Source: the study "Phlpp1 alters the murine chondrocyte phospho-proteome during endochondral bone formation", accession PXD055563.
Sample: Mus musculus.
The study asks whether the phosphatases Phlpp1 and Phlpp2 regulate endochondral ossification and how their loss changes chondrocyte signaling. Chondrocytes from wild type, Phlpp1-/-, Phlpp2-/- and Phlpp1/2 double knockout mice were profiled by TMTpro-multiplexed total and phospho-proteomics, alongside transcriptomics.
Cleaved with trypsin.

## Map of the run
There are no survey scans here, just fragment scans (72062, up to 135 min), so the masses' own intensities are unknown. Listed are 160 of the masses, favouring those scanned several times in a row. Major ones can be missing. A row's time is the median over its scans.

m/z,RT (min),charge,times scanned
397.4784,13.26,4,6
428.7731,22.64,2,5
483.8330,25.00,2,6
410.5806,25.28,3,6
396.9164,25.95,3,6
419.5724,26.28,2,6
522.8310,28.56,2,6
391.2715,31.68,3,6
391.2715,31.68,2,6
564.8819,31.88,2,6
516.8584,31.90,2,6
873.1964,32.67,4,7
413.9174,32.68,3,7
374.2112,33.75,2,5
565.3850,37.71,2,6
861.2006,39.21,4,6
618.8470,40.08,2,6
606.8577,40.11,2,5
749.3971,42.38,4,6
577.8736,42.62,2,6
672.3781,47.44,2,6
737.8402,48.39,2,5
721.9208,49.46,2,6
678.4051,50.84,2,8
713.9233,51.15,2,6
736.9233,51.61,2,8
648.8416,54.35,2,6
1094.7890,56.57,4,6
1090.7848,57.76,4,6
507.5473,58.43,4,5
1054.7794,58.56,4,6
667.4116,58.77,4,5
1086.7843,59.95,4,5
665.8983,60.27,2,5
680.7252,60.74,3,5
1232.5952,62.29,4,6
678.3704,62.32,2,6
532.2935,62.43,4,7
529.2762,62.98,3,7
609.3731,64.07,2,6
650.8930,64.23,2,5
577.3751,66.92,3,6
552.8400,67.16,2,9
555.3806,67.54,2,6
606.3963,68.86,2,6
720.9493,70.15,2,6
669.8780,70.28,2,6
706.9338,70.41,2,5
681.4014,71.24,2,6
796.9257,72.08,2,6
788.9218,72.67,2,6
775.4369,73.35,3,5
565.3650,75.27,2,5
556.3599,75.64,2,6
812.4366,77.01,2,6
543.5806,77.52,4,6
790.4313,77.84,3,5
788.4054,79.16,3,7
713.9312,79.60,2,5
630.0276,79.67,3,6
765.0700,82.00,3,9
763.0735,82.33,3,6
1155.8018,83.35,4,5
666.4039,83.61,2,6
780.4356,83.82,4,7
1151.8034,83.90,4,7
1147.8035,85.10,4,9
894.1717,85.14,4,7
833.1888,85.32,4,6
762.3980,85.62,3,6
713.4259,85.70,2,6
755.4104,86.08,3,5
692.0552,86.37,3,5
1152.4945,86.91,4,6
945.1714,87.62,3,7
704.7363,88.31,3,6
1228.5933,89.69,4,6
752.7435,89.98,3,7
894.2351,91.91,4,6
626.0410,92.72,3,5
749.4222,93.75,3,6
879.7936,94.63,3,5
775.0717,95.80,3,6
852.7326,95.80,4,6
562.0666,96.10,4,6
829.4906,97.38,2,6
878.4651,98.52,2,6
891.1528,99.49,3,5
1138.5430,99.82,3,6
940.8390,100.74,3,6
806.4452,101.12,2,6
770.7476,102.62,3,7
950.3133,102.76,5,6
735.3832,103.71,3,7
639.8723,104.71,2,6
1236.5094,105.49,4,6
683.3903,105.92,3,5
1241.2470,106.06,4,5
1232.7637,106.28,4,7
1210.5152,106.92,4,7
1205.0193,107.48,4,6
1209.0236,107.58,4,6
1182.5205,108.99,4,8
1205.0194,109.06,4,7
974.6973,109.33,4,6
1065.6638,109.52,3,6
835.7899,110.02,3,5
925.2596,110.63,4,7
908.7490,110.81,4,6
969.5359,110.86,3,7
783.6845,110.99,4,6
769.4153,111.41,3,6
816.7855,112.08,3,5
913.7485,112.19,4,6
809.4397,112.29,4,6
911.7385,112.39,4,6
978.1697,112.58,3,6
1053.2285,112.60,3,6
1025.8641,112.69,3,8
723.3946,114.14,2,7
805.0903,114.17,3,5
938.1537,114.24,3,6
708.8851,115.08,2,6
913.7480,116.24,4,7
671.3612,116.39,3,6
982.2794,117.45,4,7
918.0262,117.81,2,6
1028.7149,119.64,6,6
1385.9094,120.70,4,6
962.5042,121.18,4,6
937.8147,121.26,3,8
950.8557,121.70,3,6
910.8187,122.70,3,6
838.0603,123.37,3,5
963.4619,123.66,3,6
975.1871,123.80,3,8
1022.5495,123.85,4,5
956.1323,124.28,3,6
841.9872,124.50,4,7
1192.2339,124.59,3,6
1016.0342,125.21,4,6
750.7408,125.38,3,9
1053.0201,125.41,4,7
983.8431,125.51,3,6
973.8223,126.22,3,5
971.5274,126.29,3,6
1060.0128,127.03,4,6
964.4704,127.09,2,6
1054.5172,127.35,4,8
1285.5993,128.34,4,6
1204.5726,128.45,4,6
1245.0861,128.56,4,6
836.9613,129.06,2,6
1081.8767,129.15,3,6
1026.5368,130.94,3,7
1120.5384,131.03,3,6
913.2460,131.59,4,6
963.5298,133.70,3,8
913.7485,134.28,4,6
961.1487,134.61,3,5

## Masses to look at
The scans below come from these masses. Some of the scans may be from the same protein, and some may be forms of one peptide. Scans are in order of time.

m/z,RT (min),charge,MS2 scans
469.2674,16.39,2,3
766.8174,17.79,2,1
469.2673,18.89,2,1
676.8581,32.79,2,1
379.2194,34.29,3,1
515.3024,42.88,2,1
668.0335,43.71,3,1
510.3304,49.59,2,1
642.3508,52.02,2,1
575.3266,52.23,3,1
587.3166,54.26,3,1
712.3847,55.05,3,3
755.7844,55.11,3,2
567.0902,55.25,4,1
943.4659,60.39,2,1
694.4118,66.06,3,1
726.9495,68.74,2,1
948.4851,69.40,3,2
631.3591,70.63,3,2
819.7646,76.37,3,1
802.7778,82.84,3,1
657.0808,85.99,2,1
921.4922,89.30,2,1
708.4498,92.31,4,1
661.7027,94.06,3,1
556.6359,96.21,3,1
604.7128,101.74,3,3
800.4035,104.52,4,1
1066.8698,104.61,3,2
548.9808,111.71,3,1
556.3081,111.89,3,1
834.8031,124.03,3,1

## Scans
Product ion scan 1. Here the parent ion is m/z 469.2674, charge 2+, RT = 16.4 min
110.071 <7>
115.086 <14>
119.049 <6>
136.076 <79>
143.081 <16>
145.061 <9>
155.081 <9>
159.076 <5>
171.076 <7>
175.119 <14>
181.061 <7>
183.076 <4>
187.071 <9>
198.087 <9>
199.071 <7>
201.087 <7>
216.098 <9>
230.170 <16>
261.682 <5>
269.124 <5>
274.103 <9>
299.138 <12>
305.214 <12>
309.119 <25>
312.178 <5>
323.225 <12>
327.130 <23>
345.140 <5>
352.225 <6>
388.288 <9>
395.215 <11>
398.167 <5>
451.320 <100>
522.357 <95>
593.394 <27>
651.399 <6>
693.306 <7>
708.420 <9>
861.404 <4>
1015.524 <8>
Assigned peaks: y1 +K[+304.2071] at 451.320 | y2 +A at 522.357 | y3 +A at 593.394 | b2 +SG at 145.061 | b3 +E at 274.103 | b4 +A at 345.140 | b4-18 at 327.130 | b5-18 at 398.167 | internal-AA-28 at 115.086 | internal-AA at 143.081 | internal-GE-28 at 159.076 | internal-EA-18 at 183.076 | internal-GE at 187.071 | internal-EA at 201.087 | cleaved tag at 305.214
First choice: SGEAAAK[+304.2071]
How sure: 98%

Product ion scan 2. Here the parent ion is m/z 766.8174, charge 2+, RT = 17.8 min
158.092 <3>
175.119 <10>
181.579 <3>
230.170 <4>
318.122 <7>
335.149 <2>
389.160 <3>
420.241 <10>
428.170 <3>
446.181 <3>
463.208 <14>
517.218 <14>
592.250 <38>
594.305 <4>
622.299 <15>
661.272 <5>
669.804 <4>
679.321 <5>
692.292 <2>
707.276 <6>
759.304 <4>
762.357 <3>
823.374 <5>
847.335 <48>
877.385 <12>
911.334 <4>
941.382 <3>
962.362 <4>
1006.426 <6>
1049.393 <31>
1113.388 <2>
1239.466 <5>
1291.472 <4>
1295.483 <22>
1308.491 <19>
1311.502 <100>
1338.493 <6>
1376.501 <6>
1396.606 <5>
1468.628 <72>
Assigned peaks: y1 +R at 175.119 | y2 +C[+57.0215] at 335.149 | y3 +Q at 463.208 | y4 +E at 592.250 | y5 +D at 707.276 | y7 +GM[+15.9949] at 911.334 | y9 +SD at 1113.388 | b1 +[+304.2071]-D at 420.241 | b3 +SD at 622.299 | b4 +G at 679.321 | b6 +M[+15.9949]D at 941.382 | y1-17 at 158.092 | y2-17 at 318.122 | y3-17 at 446.181 | y7-64 at 847.335 | y8-64 at 962.362 | y9-64 at 1049.393 | b5-64 at 762.357 | b6-64 at 877.385 | b7-64 at 1006.426 | a3 at 594.305
First choice: [+304.2071]-DSDGM[+15.9949]DEQC[+57.0215]R
How sure: 99%

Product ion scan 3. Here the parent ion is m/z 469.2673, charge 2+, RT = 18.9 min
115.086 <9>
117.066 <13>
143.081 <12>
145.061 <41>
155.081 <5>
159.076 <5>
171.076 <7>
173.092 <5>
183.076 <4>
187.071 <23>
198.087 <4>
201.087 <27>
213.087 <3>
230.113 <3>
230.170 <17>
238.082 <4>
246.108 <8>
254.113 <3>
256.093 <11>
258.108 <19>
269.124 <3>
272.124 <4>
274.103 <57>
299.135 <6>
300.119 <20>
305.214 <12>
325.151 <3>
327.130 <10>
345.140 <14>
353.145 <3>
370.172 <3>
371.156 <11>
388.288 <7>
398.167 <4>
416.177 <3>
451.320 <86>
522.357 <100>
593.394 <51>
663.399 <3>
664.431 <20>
Same precursor as scan 1, but 3 min later. The peaks in common include scan 1's b2, b3, b4, y1, y2 and y3.
Assigned peaks: y1 +K[+304.2071] at 451.320 | y2 +A at 522.357 | y3 +A at 593.394 | y4 +A at 664.431 | b2 +SG at 145.061 | b3 +E at 274.103 | b4 +A at 345.140 | b5 +A at 416.177 | b3-18 at 256.093 | b4-18 at 327.130 | b5-18 at 398.167 | a2 at 117.066 | a3 at 246.108 | internal-AA-28 at 115.086 | internal-AA at 143.081 | internal-GE-28 at 159.076 | internal-EA-28 at 173.092 | internal-EA-18 at 183.076 | internal-GE at 187.071 | internal-EA at 201.087 | internal-EAA-18 at 254.113 | internal-GEA at 258.108 | internal-EAA at 272.124 | cleaved tag at 305.214
First choice: SGEAAAK[+304.2071]
How sure: 98%

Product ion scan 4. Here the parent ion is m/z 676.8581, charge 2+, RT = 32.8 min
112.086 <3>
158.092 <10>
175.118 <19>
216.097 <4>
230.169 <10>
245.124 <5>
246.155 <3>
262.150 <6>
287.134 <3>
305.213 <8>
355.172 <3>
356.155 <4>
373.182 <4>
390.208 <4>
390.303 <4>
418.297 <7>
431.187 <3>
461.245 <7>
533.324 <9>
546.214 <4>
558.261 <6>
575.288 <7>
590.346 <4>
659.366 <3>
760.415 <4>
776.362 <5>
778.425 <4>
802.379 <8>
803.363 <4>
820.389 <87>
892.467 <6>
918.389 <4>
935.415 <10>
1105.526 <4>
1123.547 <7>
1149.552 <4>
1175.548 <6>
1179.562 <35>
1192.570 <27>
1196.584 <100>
Assigned peaks: y1 +R at 175.118 | y2 +S at 262.150 | y3 +Q at 390.208 | y4 +A at 461.245 | y5 +N at 575.288 | y8 +GST at 820.389 | y9 +D at 935.415 | b1 +[+304.2071]-L at 418.297 | b2 +D at 533.324 | b3 +G at 590.346 | b5 +ST at 778.425 | b6 +N at 892.467 | y1-17 at 158.092 | y2-17 at 245.124 | y3-17 at 373.182 | y5-17 at 558.261 | y8-18 at 802.379 | y8-17 at 803.363 | y9-17 at 918.389 | b4-18 at 659.366 | b5-18 at 760.415 | a1 at 390.303 | internal-TN at 216.097 | internal-TNA at 287.134 | immonium R-17 at 112.086 | cleaved tag at 305.213
First choice: [+304.2071]-LDGSTNAQSR
How sure: 99%

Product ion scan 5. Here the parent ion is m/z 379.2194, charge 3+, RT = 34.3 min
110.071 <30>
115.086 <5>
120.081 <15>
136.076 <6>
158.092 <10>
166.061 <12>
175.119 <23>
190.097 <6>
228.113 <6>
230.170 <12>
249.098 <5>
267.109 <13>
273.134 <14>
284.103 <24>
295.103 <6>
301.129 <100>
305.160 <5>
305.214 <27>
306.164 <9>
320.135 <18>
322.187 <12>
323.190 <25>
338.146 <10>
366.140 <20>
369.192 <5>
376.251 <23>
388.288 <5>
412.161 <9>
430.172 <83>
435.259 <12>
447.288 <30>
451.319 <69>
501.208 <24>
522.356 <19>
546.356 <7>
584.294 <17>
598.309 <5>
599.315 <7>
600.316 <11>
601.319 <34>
Assigned peaks: y1 +K[+304.2071] at 451.319 | y2 +A at 522.356 | b2 +YH at 301.129 | b3 +E at 430.172 | b4 +A at 501.208 | b3-18 at 412.161 | a2 at 273.134 | internal-HE-18 at 249.098 | internal-HE at 267.109 | internal-HEA-18 at 320.135 | internal-HEA at 338.146 | immonium H at 110.071 | immonium Y at 136.076 | cleaved tag at 305.214
First choice: YHEALAK[+304.2071]
How sure: 98%

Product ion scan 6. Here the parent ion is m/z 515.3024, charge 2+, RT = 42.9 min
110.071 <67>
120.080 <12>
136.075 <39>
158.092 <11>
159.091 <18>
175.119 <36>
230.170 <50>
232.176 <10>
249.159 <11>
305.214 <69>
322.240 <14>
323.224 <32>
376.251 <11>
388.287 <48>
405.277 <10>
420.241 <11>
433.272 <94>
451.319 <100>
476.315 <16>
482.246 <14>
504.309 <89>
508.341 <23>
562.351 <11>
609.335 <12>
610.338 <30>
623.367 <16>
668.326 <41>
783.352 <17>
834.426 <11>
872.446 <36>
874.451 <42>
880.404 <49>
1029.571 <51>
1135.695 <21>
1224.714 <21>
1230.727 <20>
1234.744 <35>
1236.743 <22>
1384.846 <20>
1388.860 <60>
Assigned peaks: -
First choice: unidentified

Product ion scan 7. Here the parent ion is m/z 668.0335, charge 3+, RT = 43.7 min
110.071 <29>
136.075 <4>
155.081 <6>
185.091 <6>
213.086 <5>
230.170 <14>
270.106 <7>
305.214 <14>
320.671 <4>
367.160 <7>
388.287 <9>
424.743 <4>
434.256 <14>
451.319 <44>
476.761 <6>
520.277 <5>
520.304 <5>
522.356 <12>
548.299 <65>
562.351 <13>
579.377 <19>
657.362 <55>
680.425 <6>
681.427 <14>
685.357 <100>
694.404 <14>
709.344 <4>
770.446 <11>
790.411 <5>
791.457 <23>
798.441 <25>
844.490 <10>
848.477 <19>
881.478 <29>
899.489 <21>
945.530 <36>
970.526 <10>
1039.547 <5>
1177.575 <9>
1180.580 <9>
Assigned peaks: y1 +K[+304.2071] at 451.319 | y2 +Q at 579.377 | y3 +D at 694.404 | y4 +P at 791.457 | y5 +G at 848.477 | y5(2+) at 424.743 | y6 +P at 945.530 | b1 +[+304.2071]-E at 434.256 | b2 +N at 548.299 | b3 +H at 685.357 | b4 +L at 798.441 | b5 +T at 899.489 | b6 +A at 970.526 | y2-17 at 562.351 | b5-18 at 881.478 | b6-18(2+) at 476.761 | b7-18 at 1039.547 | b7-18(2+) at 520.277 | a2 at 520.304 | a3 at 657.362 | a4 at 770.446 | internal-PG at 155.081 | internal-SP at 185.091 | internal-PD at 213.086 | internal-GPD at 270.106 | internal-PGPD at 367.160 | immonium H at 110.071 | cleaved tag at 305.214
First choice: [+304.2071]-ENHLTASPGPDQK[+304.2071]
How sure: 99%

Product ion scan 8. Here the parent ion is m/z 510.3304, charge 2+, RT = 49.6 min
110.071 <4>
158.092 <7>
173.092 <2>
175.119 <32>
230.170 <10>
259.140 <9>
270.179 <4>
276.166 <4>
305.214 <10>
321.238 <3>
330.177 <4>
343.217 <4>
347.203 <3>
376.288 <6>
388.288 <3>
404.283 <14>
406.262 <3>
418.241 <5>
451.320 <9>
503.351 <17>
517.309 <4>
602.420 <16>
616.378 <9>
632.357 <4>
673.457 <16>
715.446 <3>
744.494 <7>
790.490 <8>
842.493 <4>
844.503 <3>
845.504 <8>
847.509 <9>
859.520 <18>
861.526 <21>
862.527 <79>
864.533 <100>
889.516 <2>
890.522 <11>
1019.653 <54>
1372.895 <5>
Assigned peaks: y1 +R at 175.119 | y2 +T at 276.166 | y3 +A at 347.203 | y4 +A at 418.241 | y5 +V at 517.309 | y6 +V at 616.378 | b1 +[+304.2071]-V at 404.283 | b2 +V at 503.351 | b3 +V at 602.420 | b4 +A at 673.457 | b5 +A at 744.494 | y1-17 at 158.092 | y2-17 at 259.140 | y3-17 at 330.177 | a1 at 376.288 | p at 1019.653 | internal-VVA at 270.179 | cleaved tag at 305.214
First choice: [+304.2071]-VVVAATR
How sure: 99%

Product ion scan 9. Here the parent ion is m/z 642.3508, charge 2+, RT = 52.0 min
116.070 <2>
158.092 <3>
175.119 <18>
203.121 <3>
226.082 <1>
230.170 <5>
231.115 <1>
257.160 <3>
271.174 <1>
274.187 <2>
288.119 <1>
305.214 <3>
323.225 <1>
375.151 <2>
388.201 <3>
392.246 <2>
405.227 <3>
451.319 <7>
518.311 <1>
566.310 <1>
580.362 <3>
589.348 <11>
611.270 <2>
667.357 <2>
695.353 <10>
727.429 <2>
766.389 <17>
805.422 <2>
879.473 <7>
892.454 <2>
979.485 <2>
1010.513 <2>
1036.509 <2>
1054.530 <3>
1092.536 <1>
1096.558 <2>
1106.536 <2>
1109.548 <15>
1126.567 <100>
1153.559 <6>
Assigned peaks: y1 +R at 175.119 | y2 +V at 274.187 | y3 +M at 405.227 | y4 +I at 518.311 | y5 +A at 589.348 | y7 +SE at 805.422 | y8 +S at 892.454 | b1 +[+304.2071]-S at 392.246 | b3 +SS at 566.310 | b4 +E at 695.353 | b5 +A at 766.389 | b6 +I at 879.473 | b7 +M at 1010.513 | y1-17 at 158.092 | y2-17 at 257.160 | y3-17 at 388.201 | a4 at 667.357 | internal-SEA at 288.119 | internal-SSEA at 375.151 | cleaved tag at 305.214
First choice: [+304.2071]-SSSEAIMVR
How sure: 99%

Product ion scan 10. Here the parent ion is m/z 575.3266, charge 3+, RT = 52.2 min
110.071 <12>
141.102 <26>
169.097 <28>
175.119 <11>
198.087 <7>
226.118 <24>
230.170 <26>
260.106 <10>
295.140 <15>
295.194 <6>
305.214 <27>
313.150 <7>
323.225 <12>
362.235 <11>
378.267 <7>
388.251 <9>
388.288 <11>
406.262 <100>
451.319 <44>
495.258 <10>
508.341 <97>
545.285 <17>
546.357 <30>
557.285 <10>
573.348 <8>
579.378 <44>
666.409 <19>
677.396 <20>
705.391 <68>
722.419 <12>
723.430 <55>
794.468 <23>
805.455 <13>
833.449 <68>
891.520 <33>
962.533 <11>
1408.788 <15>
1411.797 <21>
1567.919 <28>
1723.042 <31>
Assigned peaks: y1 +K[+304.2071] at 451.319 | y2 +G at 508.341 | y3 +A at 579.378 | y4 +S at 666.409 | y5 +G at 723.430 | y6 +A at 794.468 | y7 +P at 891.520 | b1 +[+304.2071]-T at 406.262 | b4 +PAM at 705.391 | b5 +Q at 833.449 | a1 at 378.267 | a3 at 546.357 | a4 at 677.396 | a5 at 805.455 | internal-PA-28 at 141.102 | internal-PA at 169.097 | internal-QP at 226.118 | internal-MQ at 260.106 | internal-PAGS at 313.150 | cleaved tag at 305.214
First choice: [+304.2071]-TPAMQPAGSAGK[+304.2071]
How sure: 99%

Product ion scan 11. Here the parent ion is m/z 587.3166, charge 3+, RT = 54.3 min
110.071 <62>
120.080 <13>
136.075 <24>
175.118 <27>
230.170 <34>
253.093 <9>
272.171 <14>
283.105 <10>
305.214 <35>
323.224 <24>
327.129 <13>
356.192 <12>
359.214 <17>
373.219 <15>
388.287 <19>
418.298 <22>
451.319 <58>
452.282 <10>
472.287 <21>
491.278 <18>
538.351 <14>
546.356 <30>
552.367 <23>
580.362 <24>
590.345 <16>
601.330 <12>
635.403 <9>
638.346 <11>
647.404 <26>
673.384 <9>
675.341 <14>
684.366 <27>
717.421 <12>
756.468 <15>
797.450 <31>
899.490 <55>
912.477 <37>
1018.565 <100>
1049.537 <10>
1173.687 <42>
Assigned peaks: y1 +R at 175.118 | y3 +PT at 373.219 | y4 +V at 472.287 | y5 +E at 601.330 | b1 +[+304.2071]-L at 418.298 | b2 +Q at 546.356 | b3 +T at 647.404 | b5 +HD at 899.490 | y3-17 at 356.192 | y6-64 at 684.366 | y7-64 at 797.450 | y8-64 at 912.477 | y9-64 at 1049.537 | immonium H at 110.071 | cleaved tag at 305.214
First choice: [+304.2071]-LQTHDIM[+15.9949]EVPTR
How sure: 99%

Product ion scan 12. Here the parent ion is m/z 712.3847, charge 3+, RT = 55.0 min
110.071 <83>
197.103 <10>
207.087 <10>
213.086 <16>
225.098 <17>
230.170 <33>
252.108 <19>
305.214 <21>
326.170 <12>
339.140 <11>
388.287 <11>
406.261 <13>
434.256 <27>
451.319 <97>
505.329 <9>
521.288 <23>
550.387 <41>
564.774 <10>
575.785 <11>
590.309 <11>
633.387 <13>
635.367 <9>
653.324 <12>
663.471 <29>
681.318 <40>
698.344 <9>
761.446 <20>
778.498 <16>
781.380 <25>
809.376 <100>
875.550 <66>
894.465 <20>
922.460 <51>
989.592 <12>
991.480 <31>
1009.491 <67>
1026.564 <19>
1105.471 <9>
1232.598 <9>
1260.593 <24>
Assigned peaks: y1 +K[+304.2071] at 451.319 | y2 +V at 550.387 | y3 +I at 663.471 | y4 +D at 778.498 | y5 +P at 875.550 | y6 +N at 989.592 | b1 +[+304.2071]-E at 434.256 | b2 +S at 521.288 | b3 +C[+57.0215] at 681.318 | b4 +Q at 809.376 | b5 +I at 922.460 | b6 +S at 1009.491 | b8 +HN at 1260.593 | b6-18 at 991.480 | b7-18(2+) at 564.774 | a1 at 406.261 | a3 at 653.324 | a4 at 781.380 | a5 at 894.465 | a8 at 1232.598 | internal-SH-28 at 197.103 | internal-SH-18 at 207.087 | internal-PD at 213.086 | internal-SH at 225.098 | internal-HN at 252.108 | internal-PDI at 326.170 | internal-SHN at 339.140 | immonium H at 110.071 | cleaved tag at 305.214
First choice: [+304.2071]-ESC[+57.0215]QISHNPDIVK[+304.2071]
How sure: 99%

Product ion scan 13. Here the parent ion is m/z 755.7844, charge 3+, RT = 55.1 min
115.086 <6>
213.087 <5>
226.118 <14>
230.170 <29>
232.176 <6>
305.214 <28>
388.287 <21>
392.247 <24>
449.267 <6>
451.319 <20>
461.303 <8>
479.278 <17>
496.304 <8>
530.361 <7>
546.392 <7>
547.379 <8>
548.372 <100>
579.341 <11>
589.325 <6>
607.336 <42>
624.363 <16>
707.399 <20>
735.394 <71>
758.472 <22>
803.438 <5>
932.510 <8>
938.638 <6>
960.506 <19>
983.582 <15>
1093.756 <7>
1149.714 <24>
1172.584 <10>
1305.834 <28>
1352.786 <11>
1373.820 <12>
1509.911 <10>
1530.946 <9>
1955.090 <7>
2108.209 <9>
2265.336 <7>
Assigned peaks: y1 +K[+304.2071] at 451.319 | y2 +P at 548.372 | y4 +LK[+304.2071] at 1093.756 | y4(2+) at 547.379 | y6 +PD at 1305.834 | y8 +PQ at 1530.946 | b1 +[+304.2071]-S at 392.247 | b2 +S at 479.278 | b3 +Q at 607.336 | b4 +Q at 735.394 | b6 +PQ at 960.506 | b8 +PD at 1172.584 | y2-18 at 530.361 | b3-18 at 589.325 | a3 at 579.341 | a4 at 707.399 | a6 at 932.510 | p at 2265.336 | internal-PD at 213.087 | internal-QP at 226.118 | internal-LK[+304.2071] at 546.392 | internal-PDLK[+304.2071] at 758.472 | internal-PQPDLK[+304.2071] at 983.582 | cleaved tag at 305.214
First choice: [+304.2071]-SSQQPQPDLK[+304.2071]PK[+304.2071]
How sure: 99%

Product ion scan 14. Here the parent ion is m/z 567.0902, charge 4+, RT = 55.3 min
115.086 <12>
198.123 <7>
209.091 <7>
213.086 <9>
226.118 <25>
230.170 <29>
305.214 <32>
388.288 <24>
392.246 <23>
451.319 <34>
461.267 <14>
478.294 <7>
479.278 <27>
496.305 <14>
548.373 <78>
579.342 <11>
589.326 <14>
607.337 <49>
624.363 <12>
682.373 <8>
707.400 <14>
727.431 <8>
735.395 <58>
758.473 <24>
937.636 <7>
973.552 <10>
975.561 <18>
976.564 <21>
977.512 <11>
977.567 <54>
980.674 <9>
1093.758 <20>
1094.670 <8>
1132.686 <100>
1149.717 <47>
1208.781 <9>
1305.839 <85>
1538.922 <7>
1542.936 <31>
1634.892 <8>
The same neutral mass as scan 13, in a different charge state and at about the same time. Shared peaks include scan 13's b1, b2, b3, b4, y1, y2, y4 and y6.
Assigned peaks: y1 +K[+304.2071] at 451.319 | y2 +P at 548.373 | y3 +K[+304.2071] at 980.674 | y4 +L at 1093.758 | y5 +D at 1208.781 | y6 +P at 1305.839 | b1 +[+304.2071]-S at 392.246 | b2 +S at 479.278 | b3 +Q at 607.337 | b4 +Q at 735.395 | b2-18 at 461.267 | b3-18 at 589.326 | a3 at 579.342 | a4 at 707.400 | internal-QP-28 at 198.123 | internal-PD at 213.086 | internal-QP at 226.118 | internal-PDLK[+304.2071] at 758.473 | cleaved tag at 305.214
First choice: [+304.2071]-SSQQPQPDLK[+304.2071]PK[+304.2071]
How sure: 99%

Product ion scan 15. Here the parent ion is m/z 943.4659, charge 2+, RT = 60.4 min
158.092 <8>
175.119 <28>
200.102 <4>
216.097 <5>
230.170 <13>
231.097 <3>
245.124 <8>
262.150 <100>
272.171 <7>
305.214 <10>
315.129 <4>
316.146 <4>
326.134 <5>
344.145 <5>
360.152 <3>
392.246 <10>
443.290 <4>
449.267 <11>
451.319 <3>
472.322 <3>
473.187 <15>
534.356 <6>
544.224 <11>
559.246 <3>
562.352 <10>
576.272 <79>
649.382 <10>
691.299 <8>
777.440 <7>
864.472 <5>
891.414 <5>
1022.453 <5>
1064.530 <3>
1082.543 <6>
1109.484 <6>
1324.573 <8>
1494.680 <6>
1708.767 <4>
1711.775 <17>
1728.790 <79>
Assigned peaks: y1 +R at 175.119 | y2 +S at 262.150 | y5 +AQD at 576.272 | y6 +D at 691.299 | y8 +SI at 891.414 | y9 +M at 1022.453 | y10 +S at 1109.484 | y12 +SQ at 1324.573 | y14 +GL at 1494.680 | b1 +[+304.2071]-S at 392.246 | b2 +G at 449.267 | b3 +L at 562.352 | b4 +S at 649.382 | b5 +Q at 777.440 | b6 +S at 864.472 | b8 +MS at 1082.543 | y1-17 at 158.092 | y2-17 at 245.124 | y3-17 at 360.152 | y5-17 at 559.246 | b8-18 at 1064.530 | a3 at 534.356 | internal-AQ at 200.102 | internal-SQ at 216.097 | internal-DAQ at 315.129 | cleaved tag at 305.214
First choice: [+304.2071]-SGLSQSMSIDAQDSR
How sure: 99%

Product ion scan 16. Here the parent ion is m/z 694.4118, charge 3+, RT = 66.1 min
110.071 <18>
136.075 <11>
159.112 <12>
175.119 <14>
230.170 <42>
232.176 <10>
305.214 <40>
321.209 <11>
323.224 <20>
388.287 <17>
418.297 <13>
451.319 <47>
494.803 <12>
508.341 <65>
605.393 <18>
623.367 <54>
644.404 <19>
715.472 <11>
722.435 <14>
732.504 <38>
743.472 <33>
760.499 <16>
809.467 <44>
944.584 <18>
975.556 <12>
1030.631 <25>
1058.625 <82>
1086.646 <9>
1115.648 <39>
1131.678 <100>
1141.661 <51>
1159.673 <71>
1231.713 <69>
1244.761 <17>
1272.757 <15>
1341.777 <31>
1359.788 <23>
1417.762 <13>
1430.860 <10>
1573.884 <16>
Assigned peaks: y1 +K[+304.2071] at 451.319 | y2 +G at 508.341 | y3 +N[+0.9840] at 623.367 | y4 +V at 722.435 | y5 +S at 809.467 | b4 at 760.499 | b6 +PS at 944.584 | b7 +N at 1058.625 | b8 +T at 1159.673 | b9 +I at 1272.757 | b10 +S at 1359.788 | b12 +VN[+0.9840] at 1573.884 | b3-17 at 644.404 | b4-17 at 743.472 | b8-18 at 1141.661 | b10-18 at 1341.777 | a4 at 732.504 | a7 at 1030.631 | a8 at 1131.678 | a9 at 1244.761 | cleaved tag at 305.214
First choice: [+304.2071]-RVTVPSNTISVN[+0.9840]GK[+304.2071]
How sure: 99%

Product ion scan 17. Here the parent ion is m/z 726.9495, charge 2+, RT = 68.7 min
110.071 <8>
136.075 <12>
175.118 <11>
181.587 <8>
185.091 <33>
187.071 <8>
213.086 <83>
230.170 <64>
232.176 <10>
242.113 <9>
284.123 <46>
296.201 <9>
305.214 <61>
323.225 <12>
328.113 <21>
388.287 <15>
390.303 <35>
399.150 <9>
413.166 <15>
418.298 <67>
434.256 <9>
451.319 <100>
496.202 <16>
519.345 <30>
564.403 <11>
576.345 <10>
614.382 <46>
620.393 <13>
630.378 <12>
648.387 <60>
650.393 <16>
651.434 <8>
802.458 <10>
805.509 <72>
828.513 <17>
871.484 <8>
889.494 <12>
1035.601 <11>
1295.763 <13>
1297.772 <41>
Assigned peaks: y1 +K[+304.2071] at 451.319 | y2 +I at 564.403 | y3 +S at 651.434 | y5 +PG at 805.509 | y7 +TE at 1035.601 | b1 +[+304.2071]-L at 418.298 | b2 +T at 519.345 | b3 +E at 648.387 | b5 +PG at 802.458 | b6 +S at 889.494 | b3-18 at 630.378 | b6-18 at 871.484 | a1 at 390.303 | a3 at 620.393 | internal-PGS at 242.113 | internal-EPG at 284.123 | cleaved tag at 305.214
First choice: [+304.2071]-LTEPGSIK[+304.2071]
How sure: 99%

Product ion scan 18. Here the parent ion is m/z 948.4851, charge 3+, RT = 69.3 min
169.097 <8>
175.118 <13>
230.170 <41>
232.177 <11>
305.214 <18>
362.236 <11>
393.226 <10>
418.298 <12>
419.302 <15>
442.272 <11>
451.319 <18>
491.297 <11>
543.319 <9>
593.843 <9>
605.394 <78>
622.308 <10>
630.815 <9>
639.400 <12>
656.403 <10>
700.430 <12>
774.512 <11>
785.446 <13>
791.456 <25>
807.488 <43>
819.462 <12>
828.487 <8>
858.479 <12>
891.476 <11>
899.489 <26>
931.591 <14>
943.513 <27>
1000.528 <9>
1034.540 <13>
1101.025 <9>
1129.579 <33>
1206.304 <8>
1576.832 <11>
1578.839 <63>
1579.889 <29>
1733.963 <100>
Assigned peaks: y1 +K[+304.2071] at 451.319 | y3 +TS at 639.400 | y5 +PA at 807.488 | b1 +[+304.2071]-H at 442.272 | b2 +T at 543.319 | b3 +I at 656.403 | b4 +E at 785.446 | b4(2+) at 393.226 | b5 +N at 899.489 | b8(2+) +MTE at 630.815 | cleaved tag at 305.214
First choice: [+304.2071]-HTIENMTETSMQTEVPATSK[+304.2071]
How sure: 90%

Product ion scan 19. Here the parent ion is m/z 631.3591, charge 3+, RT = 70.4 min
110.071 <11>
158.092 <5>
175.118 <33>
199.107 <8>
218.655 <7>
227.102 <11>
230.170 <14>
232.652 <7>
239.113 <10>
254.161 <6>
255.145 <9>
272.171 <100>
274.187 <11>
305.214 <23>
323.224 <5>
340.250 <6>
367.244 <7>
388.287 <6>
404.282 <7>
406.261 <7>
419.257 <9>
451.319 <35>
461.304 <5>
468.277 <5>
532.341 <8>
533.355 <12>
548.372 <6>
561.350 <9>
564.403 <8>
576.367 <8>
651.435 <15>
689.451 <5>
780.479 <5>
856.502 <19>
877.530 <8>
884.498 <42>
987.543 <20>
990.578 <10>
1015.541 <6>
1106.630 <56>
Assigned peaks: y1 +K[+304.2071] at 451.319 | y2 +L at 564.403 | y3 +S at 651.435 | y4 +E at 780.479 | y5 +P at 877.530 | b3 +LPR at 367.244 | b4(2+) +P at 232.652 | b5 +P at 561.350 | b8 +PPE at 884.498 | b9 +M at 1015.541 | b3-18(2+) at 175.118 | b5-18(2+) at 272.171 | a5 at 533.355 | a8 at 856.502 | a9 at 987.543 | internal-PE-28 at 199.107 | internal-PE at 227.102 | internal-PR at 254.161 | cleaved tag at 305.214
First choice: LPRPPPPEMPESLK[+304.2071]
How sure: 99%

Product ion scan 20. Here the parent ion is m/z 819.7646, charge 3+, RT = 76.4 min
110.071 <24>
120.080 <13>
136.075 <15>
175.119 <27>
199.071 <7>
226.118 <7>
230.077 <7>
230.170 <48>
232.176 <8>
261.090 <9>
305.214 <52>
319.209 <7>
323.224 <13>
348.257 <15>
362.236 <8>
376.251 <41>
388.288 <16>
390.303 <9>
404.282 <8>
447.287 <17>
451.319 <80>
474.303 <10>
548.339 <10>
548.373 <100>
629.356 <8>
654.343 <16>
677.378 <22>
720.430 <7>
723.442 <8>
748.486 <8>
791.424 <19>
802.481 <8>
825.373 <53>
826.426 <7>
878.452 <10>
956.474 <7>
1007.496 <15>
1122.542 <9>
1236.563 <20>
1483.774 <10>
Assigned peaks: y1 +K[+304.2071] at 451.319 | y2 +P at 548.373 | y4 +SL at 748.486 | b1 +[+304.2071]-A at 376.251 | b2 +A at 447.287 | b3 +T at 548.339 | b4 +E at 677.378 | b5 +N at 791.424 | b6 +S at 878.452 | b7 +E at 1007.496 | b9 +ND at 1236.563 | a1 at 348.257 | internal-ND at 230.077 | cleaved tag at 305.214
First choice: [+304.2071]-AATENSENDITMQSLPK[+304.2071]
How sure: 99%

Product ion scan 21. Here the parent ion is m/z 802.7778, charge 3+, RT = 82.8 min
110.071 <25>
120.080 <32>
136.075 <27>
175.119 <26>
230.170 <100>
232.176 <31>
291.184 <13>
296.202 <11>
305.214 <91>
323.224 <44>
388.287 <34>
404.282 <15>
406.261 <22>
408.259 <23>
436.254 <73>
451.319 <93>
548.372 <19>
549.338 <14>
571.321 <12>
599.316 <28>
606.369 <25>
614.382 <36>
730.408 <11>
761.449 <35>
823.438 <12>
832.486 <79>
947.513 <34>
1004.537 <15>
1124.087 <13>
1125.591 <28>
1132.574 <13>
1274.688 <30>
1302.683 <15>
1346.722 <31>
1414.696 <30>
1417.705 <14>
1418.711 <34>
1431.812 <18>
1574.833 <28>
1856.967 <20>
Assigned peaks: y1 +K[+304.2071] at 451.319 | y2 +Y at 614.382 | y3 +F at 761.449 | y4 +A at 832.486 | y5 +N[+0.9840] at 947.513 | b1 +[+304.2071]-M at 436.254 | b2 +Y at 599.316 | b6 at 1346.722 | b7(2+) +L at 730.408 | b8 +N[+0.9840] at 1574.833 | b9(2+) +A at 823.438 | a1 at 408.259 | a2 at 571.321 | immonium F at 120.080 | immonium Y at 136.075 | cleaved tag at 305.214
First choice: [+304.2071]-MYK[+304.2071]EEGLN[+0.9840]AFYK[+304.2071]
How sure: 99%

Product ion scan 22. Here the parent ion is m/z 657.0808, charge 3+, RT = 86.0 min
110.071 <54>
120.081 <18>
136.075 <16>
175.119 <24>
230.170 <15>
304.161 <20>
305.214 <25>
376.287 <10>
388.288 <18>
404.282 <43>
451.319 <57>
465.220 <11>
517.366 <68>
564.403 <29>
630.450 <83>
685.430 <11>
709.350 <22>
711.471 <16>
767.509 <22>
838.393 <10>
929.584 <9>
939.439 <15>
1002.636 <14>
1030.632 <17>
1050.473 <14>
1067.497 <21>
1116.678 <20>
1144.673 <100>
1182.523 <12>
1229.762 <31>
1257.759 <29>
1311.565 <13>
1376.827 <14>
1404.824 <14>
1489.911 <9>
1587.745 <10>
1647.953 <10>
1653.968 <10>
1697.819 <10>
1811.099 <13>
Assigned peaks: y1 +K[+304.2071] at 451.319 | y2 +I at 564.403 | y3 +F at 711.471 | b6 at 929.584 | b7 +T at 1030.632 | b8 +N at 1144.673 | b9 +L at 1257.759 | b10 +F at 1404.824 | y11-18 at 1489.911 | b3-17 at 685.430 | a7 at 1002.636 | a8 at 1116.678 | a9 at 1229.762 | a10 at 1376.827 | immonium F at 120.081 | cleaved tag at 305.214
First choice: [+304.2071]-RQIVAGTNLFIK[+304.2071] via the M+1 peak
How sure: 99%

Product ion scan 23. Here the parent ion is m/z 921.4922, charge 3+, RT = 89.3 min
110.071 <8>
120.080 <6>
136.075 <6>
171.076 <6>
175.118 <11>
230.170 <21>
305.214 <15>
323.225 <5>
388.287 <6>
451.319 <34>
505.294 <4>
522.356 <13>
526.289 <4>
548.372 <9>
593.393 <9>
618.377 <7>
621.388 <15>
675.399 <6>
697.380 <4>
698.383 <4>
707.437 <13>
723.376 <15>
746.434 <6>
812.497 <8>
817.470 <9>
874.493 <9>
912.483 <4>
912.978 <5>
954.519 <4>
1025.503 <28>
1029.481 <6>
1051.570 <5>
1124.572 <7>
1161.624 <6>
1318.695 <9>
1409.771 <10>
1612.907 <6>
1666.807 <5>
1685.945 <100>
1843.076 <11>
Assigned peaks: y1 +K[+304.2071] at 451.319 | y3 +P[+15.9949]G at 621.388 | y6 +P[+15.9949]GY at 954.519 | y7 +P at 1051.570 | y7(2+) at 526.289 | y10 +PP[+15.9949]G at 1318.695 | b2 +[+304.2071]-EA at 505.294 | b3 +L at 618.377 | b4 +G at 675.399 | b5 +A at 746.434 | b6 +A at 817.470 | b7 +G at 874.493 | b10 +MVG at 1161.624 | immonium Y at 136.075 | cleaved tag at 305.214
First choice: [+304.2071]-EALGAAGMVGLP[+15.9949]GPP[+15.9949]GPP[+15.9949]GYP[+15.9949]GK[+304.2071]
How sure: 70%

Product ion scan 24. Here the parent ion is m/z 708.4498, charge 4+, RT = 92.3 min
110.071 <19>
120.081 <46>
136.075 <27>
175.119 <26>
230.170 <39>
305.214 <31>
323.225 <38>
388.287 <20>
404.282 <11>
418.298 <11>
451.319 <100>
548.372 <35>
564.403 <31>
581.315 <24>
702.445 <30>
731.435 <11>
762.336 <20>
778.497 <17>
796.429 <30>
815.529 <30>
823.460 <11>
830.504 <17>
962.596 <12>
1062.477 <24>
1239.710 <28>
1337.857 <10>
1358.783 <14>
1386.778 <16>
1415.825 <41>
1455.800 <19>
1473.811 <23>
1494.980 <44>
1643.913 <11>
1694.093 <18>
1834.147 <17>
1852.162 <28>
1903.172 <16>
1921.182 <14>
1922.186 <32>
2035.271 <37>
Assigned peaks: y1 +K[+304.2071] at 451.319 | y2 +L at 564.403 | y4 +VD at 778.497 | b5 at 1494.980 | b10-18 at 1922.186 | b11-18 at 2035.271 | cleaved tag at 305.214
First choice: [+304.2071]-K[+304.2071]K[+304.2071]PLDVTASSLVDLK[+304.2071]
How sure: 90%

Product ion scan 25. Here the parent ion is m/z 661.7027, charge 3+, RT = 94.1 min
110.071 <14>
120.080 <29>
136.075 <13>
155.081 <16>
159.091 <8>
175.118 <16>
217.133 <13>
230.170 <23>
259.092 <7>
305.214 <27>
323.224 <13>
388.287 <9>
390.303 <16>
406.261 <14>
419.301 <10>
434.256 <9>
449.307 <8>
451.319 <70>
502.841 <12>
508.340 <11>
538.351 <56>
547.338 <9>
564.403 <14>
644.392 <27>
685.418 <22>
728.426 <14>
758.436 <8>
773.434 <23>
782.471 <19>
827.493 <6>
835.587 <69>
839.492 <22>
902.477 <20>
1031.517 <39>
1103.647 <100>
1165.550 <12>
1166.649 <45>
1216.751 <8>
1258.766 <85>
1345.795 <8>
Assigned peaks: y1 +K[+304.2071] at 451.319 | y2 +S at 538.351 | y3 +F at 685.418 | y4 +P at 782.471 | y5 +G at 839.492 | b3 +[+304.2071]-LPE at 644.392 | b4 +E at 773.434 | b5 +E at 902.477 | b6 +E at 1031.517 | a1 at 390.303 | immonium F at 120.080 | cleaved tag at 305.214
First choice: [+304.2071]-LPEEEEIGPFSK[+304.2071]
How sure: 99%

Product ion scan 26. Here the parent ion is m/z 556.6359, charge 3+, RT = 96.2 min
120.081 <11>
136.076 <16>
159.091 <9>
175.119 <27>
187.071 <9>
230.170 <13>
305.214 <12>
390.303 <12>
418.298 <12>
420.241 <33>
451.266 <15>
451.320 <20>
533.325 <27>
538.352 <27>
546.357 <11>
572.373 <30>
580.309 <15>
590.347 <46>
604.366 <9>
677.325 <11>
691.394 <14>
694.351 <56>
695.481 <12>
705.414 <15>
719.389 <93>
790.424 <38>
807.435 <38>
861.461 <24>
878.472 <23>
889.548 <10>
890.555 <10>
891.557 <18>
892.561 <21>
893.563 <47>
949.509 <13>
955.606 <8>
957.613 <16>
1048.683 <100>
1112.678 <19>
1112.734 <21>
Assigned peaks: y1 +R at 175.119 | y3 +YL at 451.266 | y4 +E at 580.309 | y5 +N at 694.351 | y6 +L at 807.435 | y7 +A at 878.472 | y8 +A at 949.509 | b1 +[+304.2071]-D at 420.241 | b2 +L at 533.325 | b3 +G at 590.347 | b4 +E at 719.389 | b5 +A at 790.424 | b6 +A at 861.461 | y5-17 at 677.325 | a4 at 691.394 | internal-GE at 187.071 | immonium Y at 136.076 | cleaved tag at 305.214
First choice: [+304.2071]-DLGEAALNEYLR
How sure: 99%

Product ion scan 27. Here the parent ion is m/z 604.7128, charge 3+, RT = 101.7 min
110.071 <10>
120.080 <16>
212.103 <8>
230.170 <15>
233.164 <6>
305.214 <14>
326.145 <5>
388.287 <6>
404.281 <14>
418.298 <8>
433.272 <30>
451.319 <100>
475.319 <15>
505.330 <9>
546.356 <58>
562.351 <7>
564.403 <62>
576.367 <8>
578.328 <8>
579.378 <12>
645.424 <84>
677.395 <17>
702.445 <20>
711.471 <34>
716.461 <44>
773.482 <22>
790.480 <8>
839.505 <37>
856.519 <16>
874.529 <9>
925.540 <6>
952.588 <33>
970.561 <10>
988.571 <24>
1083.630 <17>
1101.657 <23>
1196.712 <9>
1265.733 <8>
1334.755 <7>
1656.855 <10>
Assigned peaks: y1 +K[+304.2071] at 451.319 | y2 +I at 564.403 | y3 +F at 711.471 | b1 +[+304.2071]-Q at 433.272 | b2 +I at 546.356 | b3 +V at 645.424 | b4 +A at 716.461 | b5 +G at 773.482 | b6 +T at 874.529 | b7 +N at 988.571 | b8 +L at 1101.657 | b6-18 at 856.519 | b7-18 at 970.561 | immonium F at 120.080 | cleaved tag at 305.214
First choice: [+304.2071]-QIVAGTNLFIK[+304.2071]
How sure: 99%
Apparently also in the isolation window: [+304.2071]-ANIVHLMLSSPEQIQK[+304.2071], charge 4, m/z 604.85; its peaks: y2 at 579.378 | b4 at 702.445 | b5 at 839.505 | b6 at 952.588 | b7 at 1083.630 | b8 at 1196.712

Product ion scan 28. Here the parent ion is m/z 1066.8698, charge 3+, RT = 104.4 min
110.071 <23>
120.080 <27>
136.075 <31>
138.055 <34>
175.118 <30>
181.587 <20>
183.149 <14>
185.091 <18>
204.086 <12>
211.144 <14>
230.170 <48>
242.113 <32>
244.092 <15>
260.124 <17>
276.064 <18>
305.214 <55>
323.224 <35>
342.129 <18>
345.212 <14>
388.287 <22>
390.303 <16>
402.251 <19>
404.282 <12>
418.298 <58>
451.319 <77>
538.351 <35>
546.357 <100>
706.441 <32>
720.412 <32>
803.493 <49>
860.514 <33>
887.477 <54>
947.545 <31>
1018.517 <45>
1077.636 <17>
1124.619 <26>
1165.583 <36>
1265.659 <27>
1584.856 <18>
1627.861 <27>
Assigned peaks: y1 +K[+304.2071] at 451.319 | y2 +S at 538.351 | y4 +PA at 706.441 | y5 +P at 803.493 | y5(2+) at 402.251 | y6 +G at 860.514 | y7 +S at 947.545 | b1 +[+304.2071]-I at 418.298 | b2 +Q at 546.357 | b5 +PED at 887.477 | b6 +M at 1018.517 | b7 +F at 1165.583 | y4-17(2+) at 345.212 | a1 at 390.303 | internal-SGP at 242.113 | internal-NE at 244.092 | internal-C[+57.0215]D at 276.064 | internal-PED at 342.129 | immonium F at 120.080 | cleaved tag at 305.214
First choice: [+304.2071]-IQPEDMFVC[+57.0215]DINEQDISGPPASK[+304.2071]
How sure: 99%

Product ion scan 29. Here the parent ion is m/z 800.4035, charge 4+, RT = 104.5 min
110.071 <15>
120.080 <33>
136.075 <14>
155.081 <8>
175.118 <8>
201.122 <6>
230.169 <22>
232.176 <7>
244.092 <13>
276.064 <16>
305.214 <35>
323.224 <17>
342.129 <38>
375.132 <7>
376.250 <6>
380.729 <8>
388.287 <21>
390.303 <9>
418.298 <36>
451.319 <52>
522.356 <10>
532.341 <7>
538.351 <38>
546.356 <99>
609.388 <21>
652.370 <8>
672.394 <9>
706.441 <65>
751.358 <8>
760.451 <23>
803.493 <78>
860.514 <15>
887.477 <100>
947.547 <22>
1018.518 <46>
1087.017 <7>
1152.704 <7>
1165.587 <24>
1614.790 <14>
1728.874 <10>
Same neutral mass as scan 28, in a different charge state and at about the same time. The peaks in common include that scan's b6, b7, y1, y2, y4, y5, y6 and y7.
Assigned peaks: y1 +K[+304.2071] at 451.319 | y2 +S at 538.351 | y3 +A at 609.388 | y4 +P at 706.441 | y5 +P at 803.493 | y6 +G at 860.514 | y7 +S at 947.547 | b1 +[+304.2071]-I at 418.298 | b2 +Q at 546.356 | b5 +PED at 887.477 | b6 +M at 1018.518 | b7 +F at 1165.587 | a1 at 390.303 | internal-GP at 155.081 | internal-IS at 201.122 | internal-NE at 244.092 | internal-C[+57.0215]D at 276.064 | internal-PED at 342.129 | internal-VC[+57.0215]D at 375.132 | immonium F at 120.080 | cleaved tag at 305.214
First choice: [+304.2071]-IQPEDMFVC[+57.0215]DINEQDISGPPASK[+304.2071]
How sure: 99%

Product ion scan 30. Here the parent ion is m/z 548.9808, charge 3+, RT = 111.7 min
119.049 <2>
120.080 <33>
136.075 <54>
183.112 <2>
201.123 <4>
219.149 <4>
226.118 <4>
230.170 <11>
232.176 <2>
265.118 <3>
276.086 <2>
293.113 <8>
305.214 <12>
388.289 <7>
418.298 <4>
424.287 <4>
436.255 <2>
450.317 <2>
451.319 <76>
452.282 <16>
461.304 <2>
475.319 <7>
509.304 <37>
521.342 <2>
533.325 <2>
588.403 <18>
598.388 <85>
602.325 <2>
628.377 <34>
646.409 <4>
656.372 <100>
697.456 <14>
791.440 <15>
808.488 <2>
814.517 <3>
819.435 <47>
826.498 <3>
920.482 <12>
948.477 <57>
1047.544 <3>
Assigned peaks: y1 +K[+304.2071] at 451.319 | y2 +F at 598.388 | y3 +V at 697.456 | y4 +E at 826.498 | b1 +[+304.2071]-F at 452.282 | b2 +G at 509.304 | b3 +F at 656.372 | b4 +Y at 819.435 | b5 +E at 948.477 | b6 +V at 1047.544 | y4-18 at 808.488 | a1 at 424.287 | a3 at 628.377 | a4 at 791.440 | a5 at 920.482 | internal-YE-28 at 265.118 | internal-YE at 293.113 | immonium F at 120.080 | immonium Y at 136.075 | cleaved tag at 305.214
First choice: [+304.2071]-FGFYEVFK[+304.2071]
How sure: 99%

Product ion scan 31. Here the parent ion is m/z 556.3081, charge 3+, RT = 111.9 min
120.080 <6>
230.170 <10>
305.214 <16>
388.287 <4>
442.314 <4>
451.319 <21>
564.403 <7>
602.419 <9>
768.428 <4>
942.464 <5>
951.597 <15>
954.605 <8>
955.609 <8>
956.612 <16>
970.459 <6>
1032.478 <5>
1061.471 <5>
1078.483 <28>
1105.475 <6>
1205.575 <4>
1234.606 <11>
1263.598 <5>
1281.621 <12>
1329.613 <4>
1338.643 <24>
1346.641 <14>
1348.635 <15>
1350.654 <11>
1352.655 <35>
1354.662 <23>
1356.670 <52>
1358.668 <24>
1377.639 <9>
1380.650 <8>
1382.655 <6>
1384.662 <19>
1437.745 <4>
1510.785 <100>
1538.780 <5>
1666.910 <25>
Assigned peaks: y1 +K[+304.2071] at 451.319 | b5 at 970.459 | a5 at 942.464 | p at 1666.910 | immonium F at 120.080 | cleaved tag at 305.214
First choice: [+304.2071]-FGFYEVFK[+304.2071] plus a sodium ion in place of a proton (+21.982 Da), site not determined
How sure: 40%

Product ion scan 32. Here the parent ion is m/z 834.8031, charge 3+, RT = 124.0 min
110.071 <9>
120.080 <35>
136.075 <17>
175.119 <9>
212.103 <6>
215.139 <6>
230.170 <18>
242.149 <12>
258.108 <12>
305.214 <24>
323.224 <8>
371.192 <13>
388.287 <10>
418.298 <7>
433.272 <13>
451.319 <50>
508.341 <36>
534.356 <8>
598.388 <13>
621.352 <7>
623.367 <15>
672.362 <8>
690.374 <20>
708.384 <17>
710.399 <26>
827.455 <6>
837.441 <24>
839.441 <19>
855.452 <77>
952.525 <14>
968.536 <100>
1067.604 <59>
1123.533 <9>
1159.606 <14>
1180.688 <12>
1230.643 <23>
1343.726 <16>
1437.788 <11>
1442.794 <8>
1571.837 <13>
Assigned peaks: y1 +K[+304.2071] at 451.319 | y2 +G at 508.341 | y3 +D at 623.367 | y4 +S at 710.399 | y5 +E at 839.441 | y6 +L at 952.525 | b1 +[+304.2071]-Q at 433.272 | b3 +ST at 621.352 | b4 +S at 708.384 | b5 +F at 855.452 | b6 +L at 968.536 | b7 +V at 1067.604 | b8 +L at 1180.688 | b10 +QE at 1437.788 | b4-18 at 690.374 | b5-18 at 837.441 | a5 at 827.455 | internal-LQ at 242.149 | internal-QE at 258.108 | internal-LQE at 371.192 | immonium F at 120.080 | cleaved tag at 305.214
First choice: [+304.2071]-QSTSFLVLQEILESDGK[+304.2071]
How sure: 99%

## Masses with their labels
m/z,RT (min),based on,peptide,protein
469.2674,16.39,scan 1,SGEAAAK[+304.2071],Cobll1
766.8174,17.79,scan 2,[+304.2071]-DSDGM[+15.9949]DEQC[+57.0215]R,Atrx
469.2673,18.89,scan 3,SGEAAAK[+304.2071],Cobll1
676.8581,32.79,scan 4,[+304.2071]-LDGSTNAQSR,Atrx
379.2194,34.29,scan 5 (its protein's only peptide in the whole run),YHEALAK[+304.2071],Sod2 (rests on one peptide)
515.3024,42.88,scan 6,unassigned,-
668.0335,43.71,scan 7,[+304.2071]-ENHLTASPGPDQK[+304.2071],Cobll1
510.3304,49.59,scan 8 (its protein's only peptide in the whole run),[+304.2071]-VVVAATR,Ncstn (rests on one peptide)
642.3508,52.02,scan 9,[+304.2071]-SSSEAIMVR,Cobll1
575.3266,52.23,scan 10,[+304.2071]-TPAMQPAGSAGK[+304.2071],Cobll1
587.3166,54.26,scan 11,[+304.2071]-LQTHDIM[+15.9949]EVPTR,Washc5
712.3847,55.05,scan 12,[+304.2071]-ESC[+57.0215]QISHNPDIVK[+304.2071],Cobll1
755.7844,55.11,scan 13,[+304.2071]-SSQQPQPDLK[+304.2071]PK[+304.2071],Cobll1
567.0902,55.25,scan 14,[+304.2071]-SSQQPQPDLK[+304.2071]PK[+304.2071],Cobll1
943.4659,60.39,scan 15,[+304.2071]-SGLSQSMSIDAQDSR,Cobll1
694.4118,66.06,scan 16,[+304.2071]-RVTVPSNTISVN[+0.9840]GK[+304.2071],Cobll1
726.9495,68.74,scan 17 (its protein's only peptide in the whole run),[+304.2071]-LTEPGSIK[+304.2071],Col9a2 (rests on one peptide)
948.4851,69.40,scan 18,[+304.2071]-HTIENMTETSMQTEVPATSK[+304.2071],Cobll1
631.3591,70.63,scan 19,LPRPPPPEMPESLK[+304.2071],Slc25a3
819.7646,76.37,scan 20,[+304.2071]-AATENSENDITMQSLPK[+304.2071],Atrx
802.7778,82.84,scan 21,[+304.2071]-MYK[+304.2071]EEGLN[+0.9840]AFYK[+304.2071],Slc25a3
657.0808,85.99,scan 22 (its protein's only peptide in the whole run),[+304.2071]-RQIVAGTNLFIK[+304.2071] via the M+1 peak,Cstb (rests on one peptide)
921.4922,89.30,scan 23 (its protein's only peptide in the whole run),[+304.2071]-EALGAAGMVGLP[+15.9949]GPP[+15.9949]GPP[+15.9949]GYP[+15.9949]GK[+304.2071] (uncertain),"Col9a2, if the peptide is right (rests on one peptide)"
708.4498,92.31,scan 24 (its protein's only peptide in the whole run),[+304.2071]-K[+304.2071]K[+304.2071]PLDVTASSLVDLK[+304.2071],Ccdc174 (rests on one peptide)
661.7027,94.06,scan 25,[+304.2071]-LPEEEEIGPFSK[+304.2071],Atrx
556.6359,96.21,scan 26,[+304.2071]-DLGEAALNEYLR,Aldh1l1
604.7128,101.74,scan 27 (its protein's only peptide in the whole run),[+304.2071]-QIVAGTNLFIK[+304.2071],Cstb (rests on one peptide)
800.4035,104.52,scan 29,[+304.2071]-IQPEDMFVC[+57.0215]DINEQDISGPPASK[+304.2071],Apip
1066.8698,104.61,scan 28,[+304.2071]-IQPEDMFVC[+57.0215]DINEQDISGPPASK[+304.2071],Apip
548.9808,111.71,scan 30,[+304.2071]-FGFYEVFK[+304.2071],Slc25a3
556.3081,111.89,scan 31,[+304.2071]-FGFYEVFK[+304.2071] with a sodium ion in place of a proton (+21.982 Da) (unlocalised) (only a guess),"Slc25a3, if the peptide is right"
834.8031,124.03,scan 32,[+304.2071]-QSTSFLVLQEILESDGK[+304.2071],Pdlim1

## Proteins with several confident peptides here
- Scans 1, 3, 7, 9, 10, 12, 13, 14, 15, 16 and 18: 9 peptides of Cordon-bleu protein-like 1 (Cobll1, Q3UMF0). These scans cover residues 16-27, 265-277, 373-381, 660-672, 851-882, 1236-1242 and 1245-1273 of its 1273 residues.
- Scans 2, 4, 20 and 25: 4 peptides of Transcriptional regulator ATRX (Atrx, Q61687). These scans cover residues 106-122, 211-220, 999-1010 and 2069-2078 of its 2476 residues.
- Scans 19, 21 and 30: 3 peptides of Solute carrier family 25 member 3 (Slc25a3, Q8VEM8). These scans cover residues 133-140, 202-213 and 337-350 of its 357 residues. Scan 31 may belong here too.
- Scans 22 and 27: 2 peptides of Cystatin-B (Cstb, Q62426). These scans cover residues 45-56 of its 98 residues.